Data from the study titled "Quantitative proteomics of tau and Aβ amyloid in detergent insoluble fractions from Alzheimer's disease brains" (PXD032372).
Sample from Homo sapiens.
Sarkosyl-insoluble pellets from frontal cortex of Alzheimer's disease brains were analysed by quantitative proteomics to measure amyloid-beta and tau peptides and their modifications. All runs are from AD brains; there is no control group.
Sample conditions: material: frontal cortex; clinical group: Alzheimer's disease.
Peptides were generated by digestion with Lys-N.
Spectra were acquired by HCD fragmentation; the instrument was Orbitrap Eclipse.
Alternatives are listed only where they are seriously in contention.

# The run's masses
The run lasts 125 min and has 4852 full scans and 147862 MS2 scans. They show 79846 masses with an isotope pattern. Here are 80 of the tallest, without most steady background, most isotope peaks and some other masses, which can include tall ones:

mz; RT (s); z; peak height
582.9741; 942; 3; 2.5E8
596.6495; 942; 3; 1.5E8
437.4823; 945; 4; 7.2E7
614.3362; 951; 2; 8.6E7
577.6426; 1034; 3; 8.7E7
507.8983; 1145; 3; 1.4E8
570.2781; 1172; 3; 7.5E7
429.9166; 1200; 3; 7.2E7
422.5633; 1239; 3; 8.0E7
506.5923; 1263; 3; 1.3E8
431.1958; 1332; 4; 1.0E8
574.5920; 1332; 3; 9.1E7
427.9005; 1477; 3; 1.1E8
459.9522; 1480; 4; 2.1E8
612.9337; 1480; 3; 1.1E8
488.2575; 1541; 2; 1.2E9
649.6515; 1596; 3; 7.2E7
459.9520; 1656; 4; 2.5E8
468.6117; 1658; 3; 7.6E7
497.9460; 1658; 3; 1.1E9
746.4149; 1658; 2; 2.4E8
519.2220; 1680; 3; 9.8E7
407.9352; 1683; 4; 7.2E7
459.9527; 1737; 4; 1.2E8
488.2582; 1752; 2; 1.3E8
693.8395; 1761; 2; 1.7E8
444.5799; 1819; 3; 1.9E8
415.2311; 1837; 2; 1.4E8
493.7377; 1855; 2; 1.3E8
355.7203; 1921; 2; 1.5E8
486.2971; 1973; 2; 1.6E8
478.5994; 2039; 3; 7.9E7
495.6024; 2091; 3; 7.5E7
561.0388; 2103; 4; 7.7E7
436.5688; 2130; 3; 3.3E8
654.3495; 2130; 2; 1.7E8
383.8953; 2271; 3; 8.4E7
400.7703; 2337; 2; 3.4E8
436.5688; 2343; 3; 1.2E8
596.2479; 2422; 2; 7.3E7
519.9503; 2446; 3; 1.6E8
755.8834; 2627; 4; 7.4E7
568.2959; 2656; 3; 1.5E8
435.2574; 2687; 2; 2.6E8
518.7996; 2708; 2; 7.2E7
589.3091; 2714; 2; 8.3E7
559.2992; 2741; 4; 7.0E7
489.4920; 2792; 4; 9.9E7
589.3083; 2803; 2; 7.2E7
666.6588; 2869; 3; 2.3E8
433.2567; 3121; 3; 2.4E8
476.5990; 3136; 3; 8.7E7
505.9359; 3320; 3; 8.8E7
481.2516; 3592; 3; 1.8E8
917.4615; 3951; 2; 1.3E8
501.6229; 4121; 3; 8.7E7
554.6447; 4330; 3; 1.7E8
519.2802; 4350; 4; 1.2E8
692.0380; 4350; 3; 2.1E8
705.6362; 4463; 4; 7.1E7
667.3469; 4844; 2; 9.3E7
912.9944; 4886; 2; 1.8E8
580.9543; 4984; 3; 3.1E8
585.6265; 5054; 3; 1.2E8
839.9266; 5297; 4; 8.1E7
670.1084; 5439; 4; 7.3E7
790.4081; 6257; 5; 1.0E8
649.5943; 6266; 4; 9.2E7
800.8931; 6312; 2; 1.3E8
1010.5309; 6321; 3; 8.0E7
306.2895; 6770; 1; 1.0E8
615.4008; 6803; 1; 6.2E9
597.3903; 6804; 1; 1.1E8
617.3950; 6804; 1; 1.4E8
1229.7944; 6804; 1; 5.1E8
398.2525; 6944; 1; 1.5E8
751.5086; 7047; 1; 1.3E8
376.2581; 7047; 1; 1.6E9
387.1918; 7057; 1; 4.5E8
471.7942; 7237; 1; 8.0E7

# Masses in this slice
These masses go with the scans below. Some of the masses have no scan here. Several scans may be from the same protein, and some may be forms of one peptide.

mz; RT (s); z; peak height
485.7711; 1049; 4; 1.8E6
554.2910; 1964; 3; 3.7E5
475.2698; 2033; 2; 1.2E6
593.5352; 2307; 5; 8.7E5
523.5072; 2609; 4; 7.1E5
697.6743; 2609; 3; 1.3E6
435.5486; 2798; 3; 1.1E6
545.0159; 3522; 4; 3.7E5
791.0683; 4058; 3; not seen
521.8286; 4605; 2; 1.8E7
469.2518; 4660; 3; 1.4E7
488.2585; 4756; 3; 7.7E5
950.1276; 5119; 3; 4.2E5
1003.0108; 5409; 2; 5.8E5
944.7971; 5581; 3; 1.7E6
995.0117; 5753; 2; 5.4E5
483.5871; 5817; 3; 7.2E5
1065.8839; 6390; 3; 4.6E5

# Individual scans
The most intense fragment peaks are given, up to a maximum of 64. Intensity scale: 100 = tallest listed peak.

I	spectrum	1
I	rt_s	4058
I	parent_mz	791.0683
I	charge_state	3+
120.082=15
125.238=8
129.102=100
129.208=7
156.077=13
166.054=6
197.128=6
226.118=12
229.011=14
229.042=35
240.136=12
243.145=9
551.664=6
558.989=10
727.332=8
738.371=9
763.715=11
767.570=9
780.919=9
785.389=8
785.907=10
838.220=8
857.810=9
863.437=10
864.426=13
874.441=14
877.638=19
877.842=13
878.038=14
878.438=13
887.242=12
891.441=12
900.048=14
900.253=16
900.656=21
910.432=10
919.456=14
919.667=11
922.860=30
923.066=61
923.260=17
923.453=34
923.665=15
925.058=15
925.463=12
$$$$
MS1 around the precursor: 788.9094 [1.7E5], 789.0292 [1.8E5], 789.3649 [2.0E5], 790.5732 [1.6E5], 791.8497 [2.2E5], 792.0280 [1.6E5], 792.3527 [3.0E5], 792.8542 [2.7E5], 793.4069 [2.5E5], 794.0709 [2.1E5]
Matches: no reliable match

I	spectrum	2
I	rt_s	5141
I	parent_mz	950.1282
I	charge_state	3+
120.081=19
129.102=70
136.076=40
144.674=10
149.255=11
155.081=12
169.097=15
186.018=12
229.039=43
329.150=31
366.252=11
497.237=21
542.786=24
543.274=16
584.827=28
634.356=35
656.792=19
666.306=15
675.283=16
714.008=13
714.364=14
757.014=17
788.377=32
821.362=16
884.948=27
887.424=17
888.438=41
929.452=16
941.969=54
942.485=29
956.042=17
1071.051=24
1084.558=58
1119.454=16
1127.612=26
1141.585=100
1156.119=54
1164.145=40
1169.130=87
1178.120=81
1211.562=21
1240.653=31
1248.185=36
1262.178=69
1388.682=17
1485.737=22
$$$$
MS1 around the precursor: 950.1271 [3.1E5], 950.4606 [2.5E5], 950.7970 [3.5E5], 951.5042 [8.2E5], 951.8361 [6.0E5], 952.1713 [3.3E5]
Matches:
1. KEGC[Carbamidomethyl]EAIVDTGTSLM[Oxidation]VGPVDEVRELQ, probability 0.60
2. anything else, probability 0.40
Protein: Cathepsin D (CTSD, P07339), if the peptide is right
Ions assigned: [(888.44, "y7"), (1084.56, "y9"), (542.79, "y9²⁺"), (1141.59, "y10"), (1240.65, "y11"), (675.28, "b6"), (887.42, "b8")]

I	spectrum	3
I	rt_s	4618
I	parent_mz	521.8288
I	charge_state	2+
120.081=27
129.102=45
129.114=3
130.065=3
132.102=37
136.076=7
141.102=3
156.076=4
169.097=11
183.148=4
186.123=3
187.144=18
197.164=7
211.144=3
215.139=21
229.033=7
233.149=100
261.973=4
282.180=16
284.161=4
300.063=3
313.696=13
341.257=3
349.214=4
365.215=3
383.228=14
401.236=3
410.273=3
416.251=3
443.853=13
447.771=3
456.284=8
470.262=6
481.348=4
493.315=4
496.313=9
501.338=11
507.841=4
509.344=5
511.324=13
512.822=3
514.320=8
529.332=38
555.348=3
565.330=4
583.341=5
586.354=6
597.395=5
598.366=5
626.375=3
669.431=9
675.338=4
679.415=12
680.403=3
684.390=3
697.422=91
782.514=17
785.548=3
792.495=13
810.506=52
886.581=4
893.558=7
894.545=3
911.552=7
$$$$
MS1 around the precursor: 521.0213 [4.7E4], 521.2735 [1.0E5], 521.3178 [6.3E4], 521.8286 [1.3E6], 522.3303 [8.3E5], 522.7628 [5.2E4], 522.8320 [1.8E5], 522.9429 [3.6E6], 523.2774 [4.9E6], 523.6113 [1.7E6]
Matches:
1. KVSTLPAITL, probability 0.99
Protein: Cathepsin D (CTSD, P07339)
Ions assigned: [(132.10, "y1"), (233.15, "y2"), (514.32, "y5"), (416.25, "b4"), (529.33, "b5"), (313.70, "b6²⁺"), (697.42, "b7"), (349.21, "b7²⁺"), (810.51, "b8"), (911.55, "b9"), (456.28, "b9²⁺"), (215.14, "y2-H2O"), (496.31, "y5-H2O"), (211.14, "b2-NH3"), (511.32, "b5-H2O"), (679.42, "b7-H2O"), (680.40, "b7-NH3"), (792.50, "b8-H2O"), (447.77, "b9-NH3²⁺"), (501.34, "a5"), (669.43, "a7"), (782.51, "a8"), (512.82, "precursor-H2O²⁺"), (141.10, "PA-CO internal"), (169.10, "PA internal"), (282.18, "LPA internal"), (383.23, "TLPA internal"), (401.24, "VSTL internal")]

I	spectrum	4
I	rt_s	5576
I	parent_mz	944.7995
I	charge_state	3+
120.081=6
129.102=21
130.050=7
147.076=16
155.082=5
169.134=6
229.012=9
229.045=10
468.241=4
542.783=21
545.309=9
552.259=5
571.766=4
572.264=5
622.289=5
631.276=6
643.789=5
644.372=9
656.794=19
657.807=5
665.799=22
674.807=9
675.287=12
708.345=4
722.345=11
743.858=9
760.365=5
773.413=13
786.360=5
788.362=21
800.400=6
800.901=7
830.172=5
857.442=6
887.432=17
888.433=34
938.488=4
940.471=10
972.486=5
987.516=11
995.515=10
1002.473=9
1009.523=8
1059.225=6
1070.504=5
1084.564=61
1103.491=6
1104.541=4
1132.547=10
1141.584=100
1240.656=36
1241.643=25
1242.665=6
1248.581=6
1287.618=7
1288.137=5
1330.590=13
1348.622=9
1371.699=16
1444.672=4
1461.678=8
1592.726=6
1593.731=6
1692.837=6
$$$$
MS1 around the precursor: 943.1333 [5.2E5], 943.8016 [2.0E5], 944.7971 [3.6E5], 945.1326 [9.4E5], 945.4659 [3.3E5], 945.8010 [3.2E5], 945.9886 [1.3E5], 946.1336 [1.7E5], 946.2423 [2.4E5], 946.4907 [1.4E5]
Matches:
1. KEGC[Carbamidomethyl]EAIVDTGTSLMVGPVDEVRELQ, probability 0.99
Protein: Cathepsin D (CTSD, P07339)
Ions assigned: [(147.08, "y1"), (545.31, "y4"), (644.37, "y5"), (773.41, "y6"), (888.43, "y7"), (987.52, "y8"), (1084.56, "y9"), (542.78, "y9²⁺"), (1141.58, "y10"), (1240.66, "y11"), (1371.70, "y12"), (1288.14, "y24²⁺"), (675.29, "b6"), (788.36, "b7"), (887.43, "b8"), (1002.47, "b9"), (1103.49, "b10"), (552.26, "b10²⁺"), (1348.62, "b13"), (674.81, "b13²⁺"), (1461.68, "b14"), (1592.73, "b15"), (130.05, "y1-NH3"), (571.77, "b11-H2O²⁺"), (572.26, "b11-NH3²⁺"), (622.29, "b12-H2O²⁺"), (1330.59, "b13-H2O"), (665.80, "b13-H2O²⁺"), (1444.67, "b14-NH3"), (722.35, "b14-H2O²⁺"), (760.37, "a7"), (155.08, "GP internal"), (1593.73, "b15 13C")]

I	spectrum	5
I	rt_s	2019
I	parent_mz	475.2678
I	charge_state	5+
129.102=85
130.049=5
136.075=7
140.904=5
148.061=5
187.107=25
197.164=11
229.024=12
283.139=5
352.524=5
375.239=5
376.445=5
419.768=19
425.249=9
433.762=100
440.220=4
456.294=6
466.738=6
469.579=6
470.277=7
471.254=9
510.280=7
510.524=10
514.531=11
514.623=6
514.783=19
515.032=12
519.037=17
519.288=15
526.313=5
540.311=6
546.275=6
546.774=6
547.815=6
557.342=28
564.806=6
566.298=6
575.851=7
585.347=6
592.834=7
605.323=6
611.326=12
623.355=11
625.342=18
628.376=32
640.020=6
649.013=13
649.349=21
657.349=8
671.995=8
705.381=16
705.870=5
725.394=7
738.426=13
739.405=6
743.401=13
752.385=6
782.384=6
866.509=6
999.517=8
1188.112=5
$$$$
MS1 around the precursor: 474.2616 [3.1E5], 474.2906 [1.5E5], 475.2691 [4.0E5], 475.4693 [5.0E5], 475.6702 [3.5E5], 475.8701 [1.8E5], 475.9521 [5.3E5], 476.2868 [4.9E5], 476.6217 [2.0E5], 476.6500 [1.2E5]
Matches:
1. KIATPRGAAPPGQKGQAN[Deamidated]ATRIPA, probability 0.90
Protein: Microtubule-associated protein tau (MAPT, P10636)
Ions assigned: [(187.11, "y2"), (456.29, "y4"), (557.34, "y5"), (628.38, "y6"), (743.40, "y7"), (999.52, "y10"), (705.38, "y14²⁺"), (866.51, "b9"), (433.76, "b9²⁺"), (623.36, "b13²⁺"), (540.31, "y5-NH3"), (725.39, "y7-H2O"), (425.25, "b9-NH3²⁺"), (283.14, "PGQ internal")]

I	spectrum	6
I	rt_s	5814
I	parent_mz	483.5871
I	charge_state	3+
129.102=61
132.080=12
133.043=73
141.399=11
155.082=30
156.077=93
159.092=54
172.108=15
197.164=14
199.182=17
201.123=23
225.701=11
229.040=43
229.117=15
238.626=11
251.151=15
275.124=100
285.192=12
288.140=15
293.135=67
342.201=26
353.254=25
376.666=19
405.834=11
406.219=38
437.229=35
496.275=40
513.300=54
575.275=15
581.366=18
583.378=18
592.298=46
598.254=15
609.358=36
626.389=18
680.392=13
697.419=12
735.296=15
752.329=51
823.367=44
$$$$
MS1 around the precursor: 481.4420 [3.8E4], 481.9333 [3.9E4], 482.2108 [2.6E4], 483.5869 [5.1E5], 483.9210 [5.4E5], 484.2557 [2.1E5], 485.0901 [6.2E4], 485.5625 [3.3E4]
Matches:
1. [Carbamyl]-KLLDIAC[Carbamidomethyl]WIHH, probability 0.90
Protein: Cathepsin D (CTSD, P07339)
Ions assigned: [(156.08, "y1"), (293.14, "y2"), (406.22, "y3"), (592.30, "y4"), (752.33, "y5"), (376.67, "y5²⁺"), (823.37, "y6"), (172.11, "b1"), (285.19, "b2"), (513.30, "b4"), (626.39, "b5"), (697.42, "b6"), (275.12, "y2-H2O"), (496.28, "b4-NH3"), (609.36, "b5-NH3"), (680.39, "b6-NH3"), (201.12, "LD-CO internal"), (229.12, "LD internal"), (251.15, "IH internal"), (342.20, "LLD internal"), (437.23, "WIH internal"), (133.04, "Imm-C(cam)"), (159.09, "Imm-W")]

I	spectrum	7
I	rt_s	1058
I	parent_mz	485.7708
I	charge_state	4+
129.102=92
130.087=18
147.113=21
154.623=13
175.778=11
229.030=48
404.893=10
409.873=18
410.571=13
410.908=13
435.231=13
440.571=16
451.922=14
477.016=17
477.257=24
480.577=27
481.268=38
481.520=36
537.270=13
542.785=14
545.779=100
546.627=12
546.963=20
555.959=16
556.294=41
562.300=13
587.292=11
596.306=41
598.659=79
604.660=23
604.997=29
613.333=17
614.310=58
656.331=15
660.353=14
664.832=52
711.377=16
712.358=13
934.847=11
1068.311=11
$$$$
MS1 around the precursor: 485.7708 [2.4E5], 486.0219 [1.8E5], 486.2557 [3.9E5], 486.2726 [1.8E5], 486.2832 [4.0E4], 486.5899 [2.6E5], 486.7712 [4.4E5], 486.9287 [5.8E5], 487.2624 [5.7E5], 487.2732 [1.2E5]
Matches: not identified

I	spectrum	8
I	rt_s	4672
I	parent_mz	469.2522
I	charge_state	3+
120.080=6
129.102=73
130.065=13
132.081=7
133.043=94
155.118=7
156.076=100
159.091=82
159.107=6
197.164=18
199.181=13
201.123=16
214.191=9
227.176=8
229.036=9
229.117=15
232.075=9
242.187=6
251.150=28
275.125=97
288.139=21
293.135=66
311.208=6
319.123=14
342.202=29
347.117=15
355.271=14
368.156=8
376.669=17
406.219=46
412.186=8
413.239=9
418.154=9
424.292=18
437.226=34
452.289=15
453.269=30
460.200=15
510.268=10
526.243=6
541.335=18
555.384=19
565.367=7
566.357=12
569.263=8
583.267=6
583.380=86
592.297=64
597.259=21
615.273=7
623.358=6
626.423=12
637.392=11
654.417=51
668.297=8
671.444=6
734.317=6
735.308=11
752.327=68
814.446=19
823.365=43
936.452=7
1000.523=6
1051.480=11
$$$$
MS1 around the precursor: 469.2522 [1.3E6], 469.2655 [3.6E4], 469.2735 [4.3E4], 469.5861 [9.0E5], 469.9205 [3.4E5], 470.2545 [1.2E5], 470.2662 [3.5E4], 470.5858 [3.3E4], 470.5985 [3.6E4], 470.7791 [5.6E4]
Compared with scan 6, this peptide measures about 43.00 Da lighter. Shared peaks include that scan's y1, y2, y3, y4, y5, y5²⁺ and y6. Shifted by that mass: scan 6's b2 to 242.19, b5 to 583.38, b6 to 654.42.
Matches:
1. KLLDIAC[Carbamidomethyl]WIHH, probability 0.99
Protein: Cathepsin D (CTSD, P07339)
Ions assigned: [(156.08, "y1"), (293.14, "y2"), (406.22, "y3"), (592.30, "y4"), (752.33, "y5"), (376.67, "y5²⁺"), (823.37, "y6"), (412.19, "y6²⁺"), (936.45, "y7"), (1051.48, "y8"), (526.24, "y8²⁺"), (242.19, "b2"), (355.27, "b3"), (583.38, "b5"), (654.42, "b6"), (814.45, "b7"), (1000.52, "b8"), (275.13, "y2-H2O"), (452.29, "b4-H2O"), (453.27, "b4-NH3"), (565.37, "b5-H2O"), (566.36, "b5-NH3"), (637.39, "b6-NH3"), (214.19, "a2"), (555.38, "a5"), (626.42, "a6"), (199.18, "LL-CO internal"), (201.12, "LD-CO internal"), (227.18, "LL internal"), (229.12, "LD internal"), (232.08, "AC[Carbamidomethyl] internal"), (251.15, "IH internal"), (319.12, "C[Carbamidomethyl]W-CO internal"), (342.20, "LLD internal"), (347.12, "C[Carbamidomethyl]W internal"), (413.24, "LDIA internal"), (418.15, "AC[Carbamidomethyl]W internal"), (437.23, "WIH internal"), (460.20, "C[Carbamidomethyl]WI internal"), (597.26, "C[Carbamidomethyl]WIH internal"), (133.04, "Imm-C(cam)"), (159.09, "Imm-W")]

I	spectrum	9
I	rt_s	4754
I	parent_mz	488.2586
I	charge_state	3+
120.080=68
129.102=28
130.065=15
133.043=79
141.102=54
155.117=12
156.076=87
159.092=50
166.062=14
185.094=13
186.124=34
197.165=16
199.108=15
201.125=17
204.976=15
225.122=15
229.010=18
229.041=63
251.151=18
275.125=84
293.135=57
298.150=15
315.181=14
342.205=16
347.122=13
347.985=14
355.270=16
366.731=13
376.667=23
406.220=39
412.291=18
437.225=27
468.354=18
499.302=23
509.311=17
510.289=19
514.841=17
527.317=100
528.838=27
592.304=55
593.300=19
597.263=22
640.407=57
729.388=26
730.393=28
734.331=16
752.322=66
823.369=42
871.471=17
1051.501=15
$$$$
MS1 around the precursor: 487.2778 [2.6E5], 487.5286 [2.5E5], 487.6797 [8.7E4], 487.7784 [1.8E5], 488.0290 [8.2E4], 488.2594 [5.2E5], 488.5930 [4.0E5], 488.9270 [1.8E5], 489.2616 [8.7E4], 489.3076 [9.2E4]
Against scan 8, the neutral mass is about 57.02 Da heavier. Recurring here: that scan's y1, y2, y3, y4, y5, y5²⁺ and y6. Shifted by that mass: scan 8's b3 to 412.29, b5 to 640.41, b7 to 871.47.
Matches:
1. [Carbamidomethyl]-KLLDIAC[Carbamidomethyl]WIHH, probability 0.80
2. K[Carbamidomethyl]LLDIAC[Carbamidomethyl]WIHH, probability 0.05
3. anything else, probability 0.15
Too few site-determining ions to place the modification firmly.
Protein: Cathepsin D (CTSD, P07339)
Ions assigned (top candidate): [(156.08, "y1"), (293.14, "y2"), (406.22, "y3"), (592.30, "y4"), (752.32, "y5"), (376.67, "y5²⁺"), (823.37, "y6"), (186.12, "b1"), (412.29, "b3"), (527.32, "b4"), (640.41, "b5"), (871.47, "b7"), (275.13, "y2-H2O"), (141.10, "b2-H2O²⁺"), (509.31, "b4-H2O"), (510.29, "b4-NH3"), (251.15, "IH internal"), (342.21, "LLD internal"), (597.26, "C[Carbamidomethyl]WIH internal"), (133.04, "Imm-C(cam)"), (159.09, "Imm-W")]

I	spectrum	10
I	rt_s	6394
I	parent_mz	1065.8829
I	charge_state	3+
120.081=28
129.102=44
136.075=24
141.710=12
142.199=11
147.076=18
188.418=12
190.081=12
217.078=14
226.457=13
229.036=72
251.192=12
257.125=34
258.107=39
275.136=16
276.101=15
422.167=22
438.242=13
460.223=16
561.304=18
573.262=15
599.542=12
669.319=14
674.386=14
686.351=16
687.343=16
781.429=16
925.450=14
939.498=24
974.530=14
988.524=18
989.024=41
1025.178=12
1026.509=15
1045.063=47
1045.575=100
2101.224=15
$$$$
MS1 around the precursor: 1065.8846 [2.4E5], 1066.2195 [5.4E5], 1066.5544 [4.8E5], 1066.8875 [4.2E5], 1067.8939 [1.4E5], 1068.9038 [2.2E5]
Matches:
1. KFDGILGMAYPRISVNNVLPVFDNLM[Oxidation]QQ, probability 0.90
Protein: Cathepsin D (CTSD, P07339)
Ions assigned: [(147.08, "y1"), (275.14, "y2"), (422.17, "y3"), (561.30, "b5"), (674.39, "b6"), (988.52, "b18²⁺"), (1045.06, "b19²⁺"), (257.13, "y2-H2O"), (258.11, "y2-NH3"), (573.26, "PVFDN internal"), (686.35, "PVFDNL internal"), (120.08, "Imm-F"), (136.08, "Imm-Y"), (989.02, "b18²⁺ 13C")]

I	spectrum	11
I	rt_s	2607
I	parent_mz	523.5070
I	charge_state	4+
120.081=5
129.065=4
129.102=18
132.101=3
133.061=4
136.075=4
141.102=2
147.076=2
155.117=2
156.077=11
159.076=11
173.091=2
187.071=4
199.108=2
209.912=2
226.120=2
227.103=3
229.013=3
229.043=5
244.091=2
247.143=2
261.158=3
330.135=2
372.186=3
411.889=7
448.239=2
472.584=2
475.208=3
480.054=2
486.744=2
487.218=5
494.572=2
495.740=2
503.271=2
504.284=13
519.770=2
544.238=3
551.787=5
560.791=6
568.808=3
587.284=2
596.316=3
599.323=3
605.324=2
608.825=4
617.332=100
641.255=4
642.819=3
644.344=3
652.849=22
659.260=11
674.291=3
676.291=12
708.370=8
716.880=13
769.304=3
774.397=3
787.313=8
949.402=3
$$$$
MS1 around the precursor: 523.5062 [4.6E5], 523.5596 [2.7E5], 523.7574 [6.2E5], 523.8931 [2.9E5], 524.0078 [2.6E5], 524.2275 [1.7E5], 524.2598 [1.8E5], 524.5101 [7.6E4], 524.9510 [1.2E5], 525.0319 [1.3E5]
Matches:
1. KDQDGDQAPEYRGRTELL, probability 0.99
Protein: Myelin-oligodendrocyte glycoprotein (MOG, Q16653)
Ions assigned: [(132.10, "y1"), (504.28, "y8²⁺"), (568.81, "y9²⁺"), (617.33, "y10²⁺"), (411.89, "y10³⁺"), (652.85, "y11²⁺"), (716.88, "y12²⁺"), (774.40, "y13²⁺"), (372.19, "b3"), (487.22, "b4"), (544.24, "b5"), (659.26, "b6"), (330.14, "b6²⁺"), (787.31, "b7"), (608.83, "y10-NH3²⁺"), (644.34, "y11-NH3²⁺"), (708.37, "y12-NH3²⁺"), (226.12, "b2-H2O"), (227.10, "b2-NH3"), (641.26, "b6-H2O"), (769.30, "b7-H2O"), (244.09, "DQ internal"), (136.08, "Imm-Y")]

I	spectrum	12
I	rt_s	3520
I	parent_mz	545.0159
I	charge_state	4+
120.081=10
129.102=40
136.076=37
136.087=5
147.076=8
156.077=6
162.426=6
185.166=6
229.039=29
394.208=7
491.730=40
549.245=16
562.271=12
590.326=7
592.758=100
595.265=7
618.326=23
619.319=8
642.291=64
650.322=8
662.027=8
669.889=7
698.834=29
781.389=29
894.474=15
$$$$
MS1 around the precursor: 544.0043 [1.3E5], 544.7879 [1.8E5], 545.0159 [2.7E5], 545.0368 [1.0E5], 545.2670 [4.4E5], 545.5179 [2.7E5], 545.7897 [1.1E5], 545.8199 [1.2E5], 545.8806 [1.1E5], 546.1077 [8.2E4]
Matches:
1. KGEFGVYLVSDGSSRPYRC[Carbamidomethyl], probability 0.90
Protein: NADH dehydrogenase [ubiquinone] iron-sulfur protein 2, mitochondrial (NDUFS2, O75306)
Ions assigned: [(595.27, "y4"), (491.73, "y8²⁺"), (549.25, "y9²⁺"), (592.76, "y10²⁺"), (642.29, "y11²⁺"), (698.83, "y12²⁺"), (618.33, "b6"), (781.39, "b7"), (894.47, "b8"), (590.33, "a6"), (120.08, "Imm-F"), (136.08, "Imm-Y")]

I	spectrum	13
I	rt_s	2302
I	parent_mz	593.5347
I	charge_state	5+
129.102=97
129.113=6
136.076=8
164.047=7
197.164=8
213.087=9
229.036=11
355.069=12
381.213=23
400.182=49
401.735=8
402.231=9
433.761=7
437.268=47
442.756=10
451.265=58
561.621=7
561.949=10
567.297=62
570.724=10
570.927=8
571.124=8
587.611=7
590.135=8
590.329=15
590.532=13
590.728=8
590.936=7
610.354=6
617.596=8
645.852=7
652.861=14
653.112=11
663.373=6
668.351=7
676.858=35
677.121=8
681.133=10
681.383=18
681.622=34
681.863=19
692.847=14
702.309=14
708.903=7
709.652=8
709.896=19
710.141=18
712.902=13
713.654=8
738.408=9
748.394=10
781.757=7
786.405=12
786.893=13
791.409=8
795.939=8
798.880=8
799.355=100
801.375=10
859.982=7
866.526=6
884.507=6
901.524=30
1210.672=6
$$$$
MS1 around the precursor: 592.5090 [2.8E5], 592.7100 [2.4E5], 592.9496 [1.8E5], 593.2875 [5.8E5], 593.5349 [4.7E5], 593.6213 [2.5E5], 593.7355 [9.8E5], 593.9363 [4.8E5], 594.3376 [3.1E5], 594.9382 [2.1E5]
Matches:
1. KIATPRGAAPPGQKGQAN[Deamidated]ATRIPAKTPPAP, probability 0.40
2. KIATPRGAAPPGQKGQ[Deamidated]ANATRIPAKTPPAP, probability 0.10
3. anything else, probability 0.50
Too few site-determining ions to place the modification firmly.
Protein: Microtubule-associated protein tau (MAPT, P10636), if the peptide is right
Ions assigned (top candidate): [(381.21, "y4"), (610.35, "y6"), (681.38, "y7"), (795.94, "y16²⁺"), (859.98, "y17²⁺"), (866.53, "b9"), (433.76, "b9²⁺"), (663.37, "y7-H2O"), (437.27, "y9-H2O²⁺"), (590.14, "precursor-NH3⁵⁺"), (129.11, "Imm-R")]

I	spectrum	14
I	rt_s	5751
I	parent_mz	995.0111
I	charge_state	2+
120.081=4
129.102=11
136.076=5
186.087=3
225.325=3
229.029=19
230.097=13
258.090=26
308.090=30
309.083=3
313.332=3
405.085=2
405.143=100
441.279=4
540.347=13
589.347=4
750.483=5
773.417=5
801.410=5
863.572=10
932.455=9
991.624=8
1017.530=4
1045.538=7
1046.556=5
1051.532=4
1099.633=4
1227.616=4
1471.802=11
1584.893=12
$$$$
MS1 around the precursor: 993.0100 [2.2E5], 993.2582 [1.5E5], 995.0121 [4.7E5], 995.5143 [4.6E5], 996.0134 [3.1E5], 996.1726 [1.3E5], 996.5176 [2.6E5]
Matches:
1. KAIGAVPLIQGEYMIPC[Carbamidomethyl]E, probability 0.99
Protein: Cathepsin D (CTSD, P07339)
Ions assigned: [(308.09, "y2"), (405.14, "y3"), (441.28, "b5"), (540.35, "b6"), (750.48, "b8"), (863.57, "b9"), (991.62, "b10"), (589.35, "b12²⁺"), (1471.80, "b14"), (1584.89, "b15"), (186.09, "QG internal"), (230.10, "PC[Carbamidomethyl]-CO internal"), (258.09, "PC[Carbamidomethyl] internal"), (136.08, "Imm-Y")]

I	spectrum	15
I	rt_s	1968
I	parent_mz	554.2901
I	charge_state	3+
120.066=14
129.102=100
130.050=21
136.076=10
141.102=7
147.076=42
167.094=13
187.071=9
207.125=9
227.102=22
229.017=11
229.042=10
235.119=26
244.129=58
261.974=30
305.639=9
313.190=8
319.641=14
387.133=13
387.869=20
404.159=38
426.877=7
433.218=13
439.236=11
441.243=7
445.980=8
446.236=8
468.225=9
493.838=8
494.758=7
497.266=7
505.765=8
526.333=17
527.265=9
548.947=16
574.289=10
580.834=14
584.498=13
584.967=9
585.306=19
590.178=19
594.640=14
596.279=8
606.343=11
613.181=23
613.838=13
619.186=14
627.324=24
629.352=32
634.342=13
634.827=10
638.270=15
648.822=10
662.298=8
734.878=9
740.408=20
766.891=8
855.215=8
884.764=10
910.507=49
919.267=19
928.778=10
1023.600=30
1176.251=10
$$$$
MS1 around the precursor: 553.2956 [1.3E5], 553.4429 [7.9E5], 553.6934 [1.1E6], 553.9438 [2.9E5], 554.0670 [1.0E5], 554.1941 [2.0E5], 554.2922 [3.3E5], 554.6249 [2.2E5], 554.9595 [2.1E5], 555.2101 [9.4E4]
Matches:
1. KC[Carbamidomethyl]DPHIGLLHR[Dimethyl]GTE, probability 0.85
2. anything else, probability 0.15
Protein: NADH dehydrogenase [ubiquinone] iron-sulfur protein 2, mitochondrial (NDUFS2, O75306)
Ions assigned: [(627.32, "y5"), (740.41, "y6"), (910.51, "y8"), (1023.60, "y9"), (580.83, "y10²⁺"), (629.35, "y11²⁺"), (766.89, "y13²⁺"), (404.16, "b3"), (638.27, "b5"), (319.64, "b5²⁺"), (130.05, "y1-H2O"), (387.13, "b3-NH3")]

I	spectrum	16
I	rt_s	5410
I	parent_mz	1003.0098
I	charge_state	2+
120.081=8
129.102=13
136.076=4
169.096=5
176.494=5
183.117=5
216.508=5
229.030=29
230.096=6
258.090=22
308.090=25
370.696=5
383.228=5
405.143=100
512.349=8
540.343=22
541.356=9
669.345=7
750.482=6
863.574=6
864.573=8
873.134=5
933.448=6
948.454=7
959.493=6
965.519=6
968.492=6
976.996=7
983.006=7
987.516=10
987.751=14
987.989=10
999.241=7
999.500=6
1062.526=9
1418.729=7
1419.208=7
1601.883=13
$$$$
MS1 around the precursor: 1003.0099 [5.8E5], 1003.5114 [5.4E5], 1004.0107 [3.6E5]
Compared with scan 14, the neutral mass is about 16.00 Da heavier. Recurring here: scan 14's b6, b8, b9, y2 and y3.
Matches:
1. KAIGAVPLIQGEYM[Oxidation]IPC[Carbamidomethyl]E, probability 0.90
Protein: Cathepsin D (CTSD, P07339)
Ions assigned: [(308.09, "y2"), (405.14, "y3"), (540.34, "b6"), (750.48, "b8"), (863.57, "b9"), (136.08, "Imm-Y")]

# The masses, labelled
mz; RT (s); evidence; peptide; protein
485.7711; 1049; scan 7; not assigned; -
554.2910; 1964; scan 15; KC[Carbamidomethyl]DPHIGLLHR[Dimethyl]GTE; NDUFS2
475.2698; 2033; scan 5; KIATPRGAAPPGQKGQAN[Deamidated]ATRIPA; MAPT
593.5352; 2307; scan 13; KIATPRGAAPPGQKGQAN[Deamidated]ATRIPAKTPPAP (only a guess); MAPT, if the peptide is right
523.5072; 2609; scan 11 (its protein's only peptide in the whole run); KDQDGDQAPEYRGRTELL; MOG (rests on one peptide)
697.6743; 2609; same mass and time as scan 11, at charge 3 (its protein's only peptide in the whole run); KDQDGDQAPEYRGRTELL; MOG (rests on one peptide)
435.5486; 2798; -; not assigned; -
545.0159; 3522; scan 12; KGEFGVYLVSDGSSRPYRC[Carbamidomethyl]; NDUFS2
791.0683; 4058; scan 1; not assigned; -
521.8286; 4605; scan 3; KVSTLPAITL; CTSD
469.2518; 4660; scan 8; KLLDIAC[Carbamidomethyl]WIHH; CTSD
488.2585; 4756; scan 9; [Carbamidomethyl]-KLLDIAC[Carbamidomethyl]WIHH (site uncertain); CTSD
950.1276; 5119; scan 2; KEGC[Carbamidomethyl]EAIVDTGTSLM[Oxidation]VGPVDEVRELQ (uncertain); CTSD, if the peptide is right
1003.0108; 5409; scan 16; KAIGAVPLIQGEYM[Oxidation]IPC[Carbamidomethyl]E; CTSD
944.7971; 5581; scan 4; KEGC[Carbamidomethyl]EAIVDTGTSLMVGPVDEVRELQ; CTSD
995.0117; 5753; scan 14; KAIGAVPLIQGEYMIPC[Carbamidomethyl]E; CTSD
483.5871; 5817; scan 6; [Carbamyl]-KLLDIAC[Carbamidomethyl]WIHH; CTSD
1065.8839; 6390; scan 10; KFDGILGMAYPRISVNNVLPVFDNLM[Oxidation]QQ; CTSD

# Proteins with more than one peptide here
- Scans 3, 4, 6, 8, 9, 10, 14 and 16: 5 peptides of Cathepsin D (CTSD, P07339). These scans cover residues 111-121, 194-221 and 287-340 of its 412 residues. Scan 2 may belong here too.
- Scans 12 and 15: 2 peptides of NADH dehydrogenase [ubiquinone] iron-sulfur protein 2, mitochondrial (NDUFS2, O75306). These scans cover residues 108-121 and 404-422 of its 463 residues.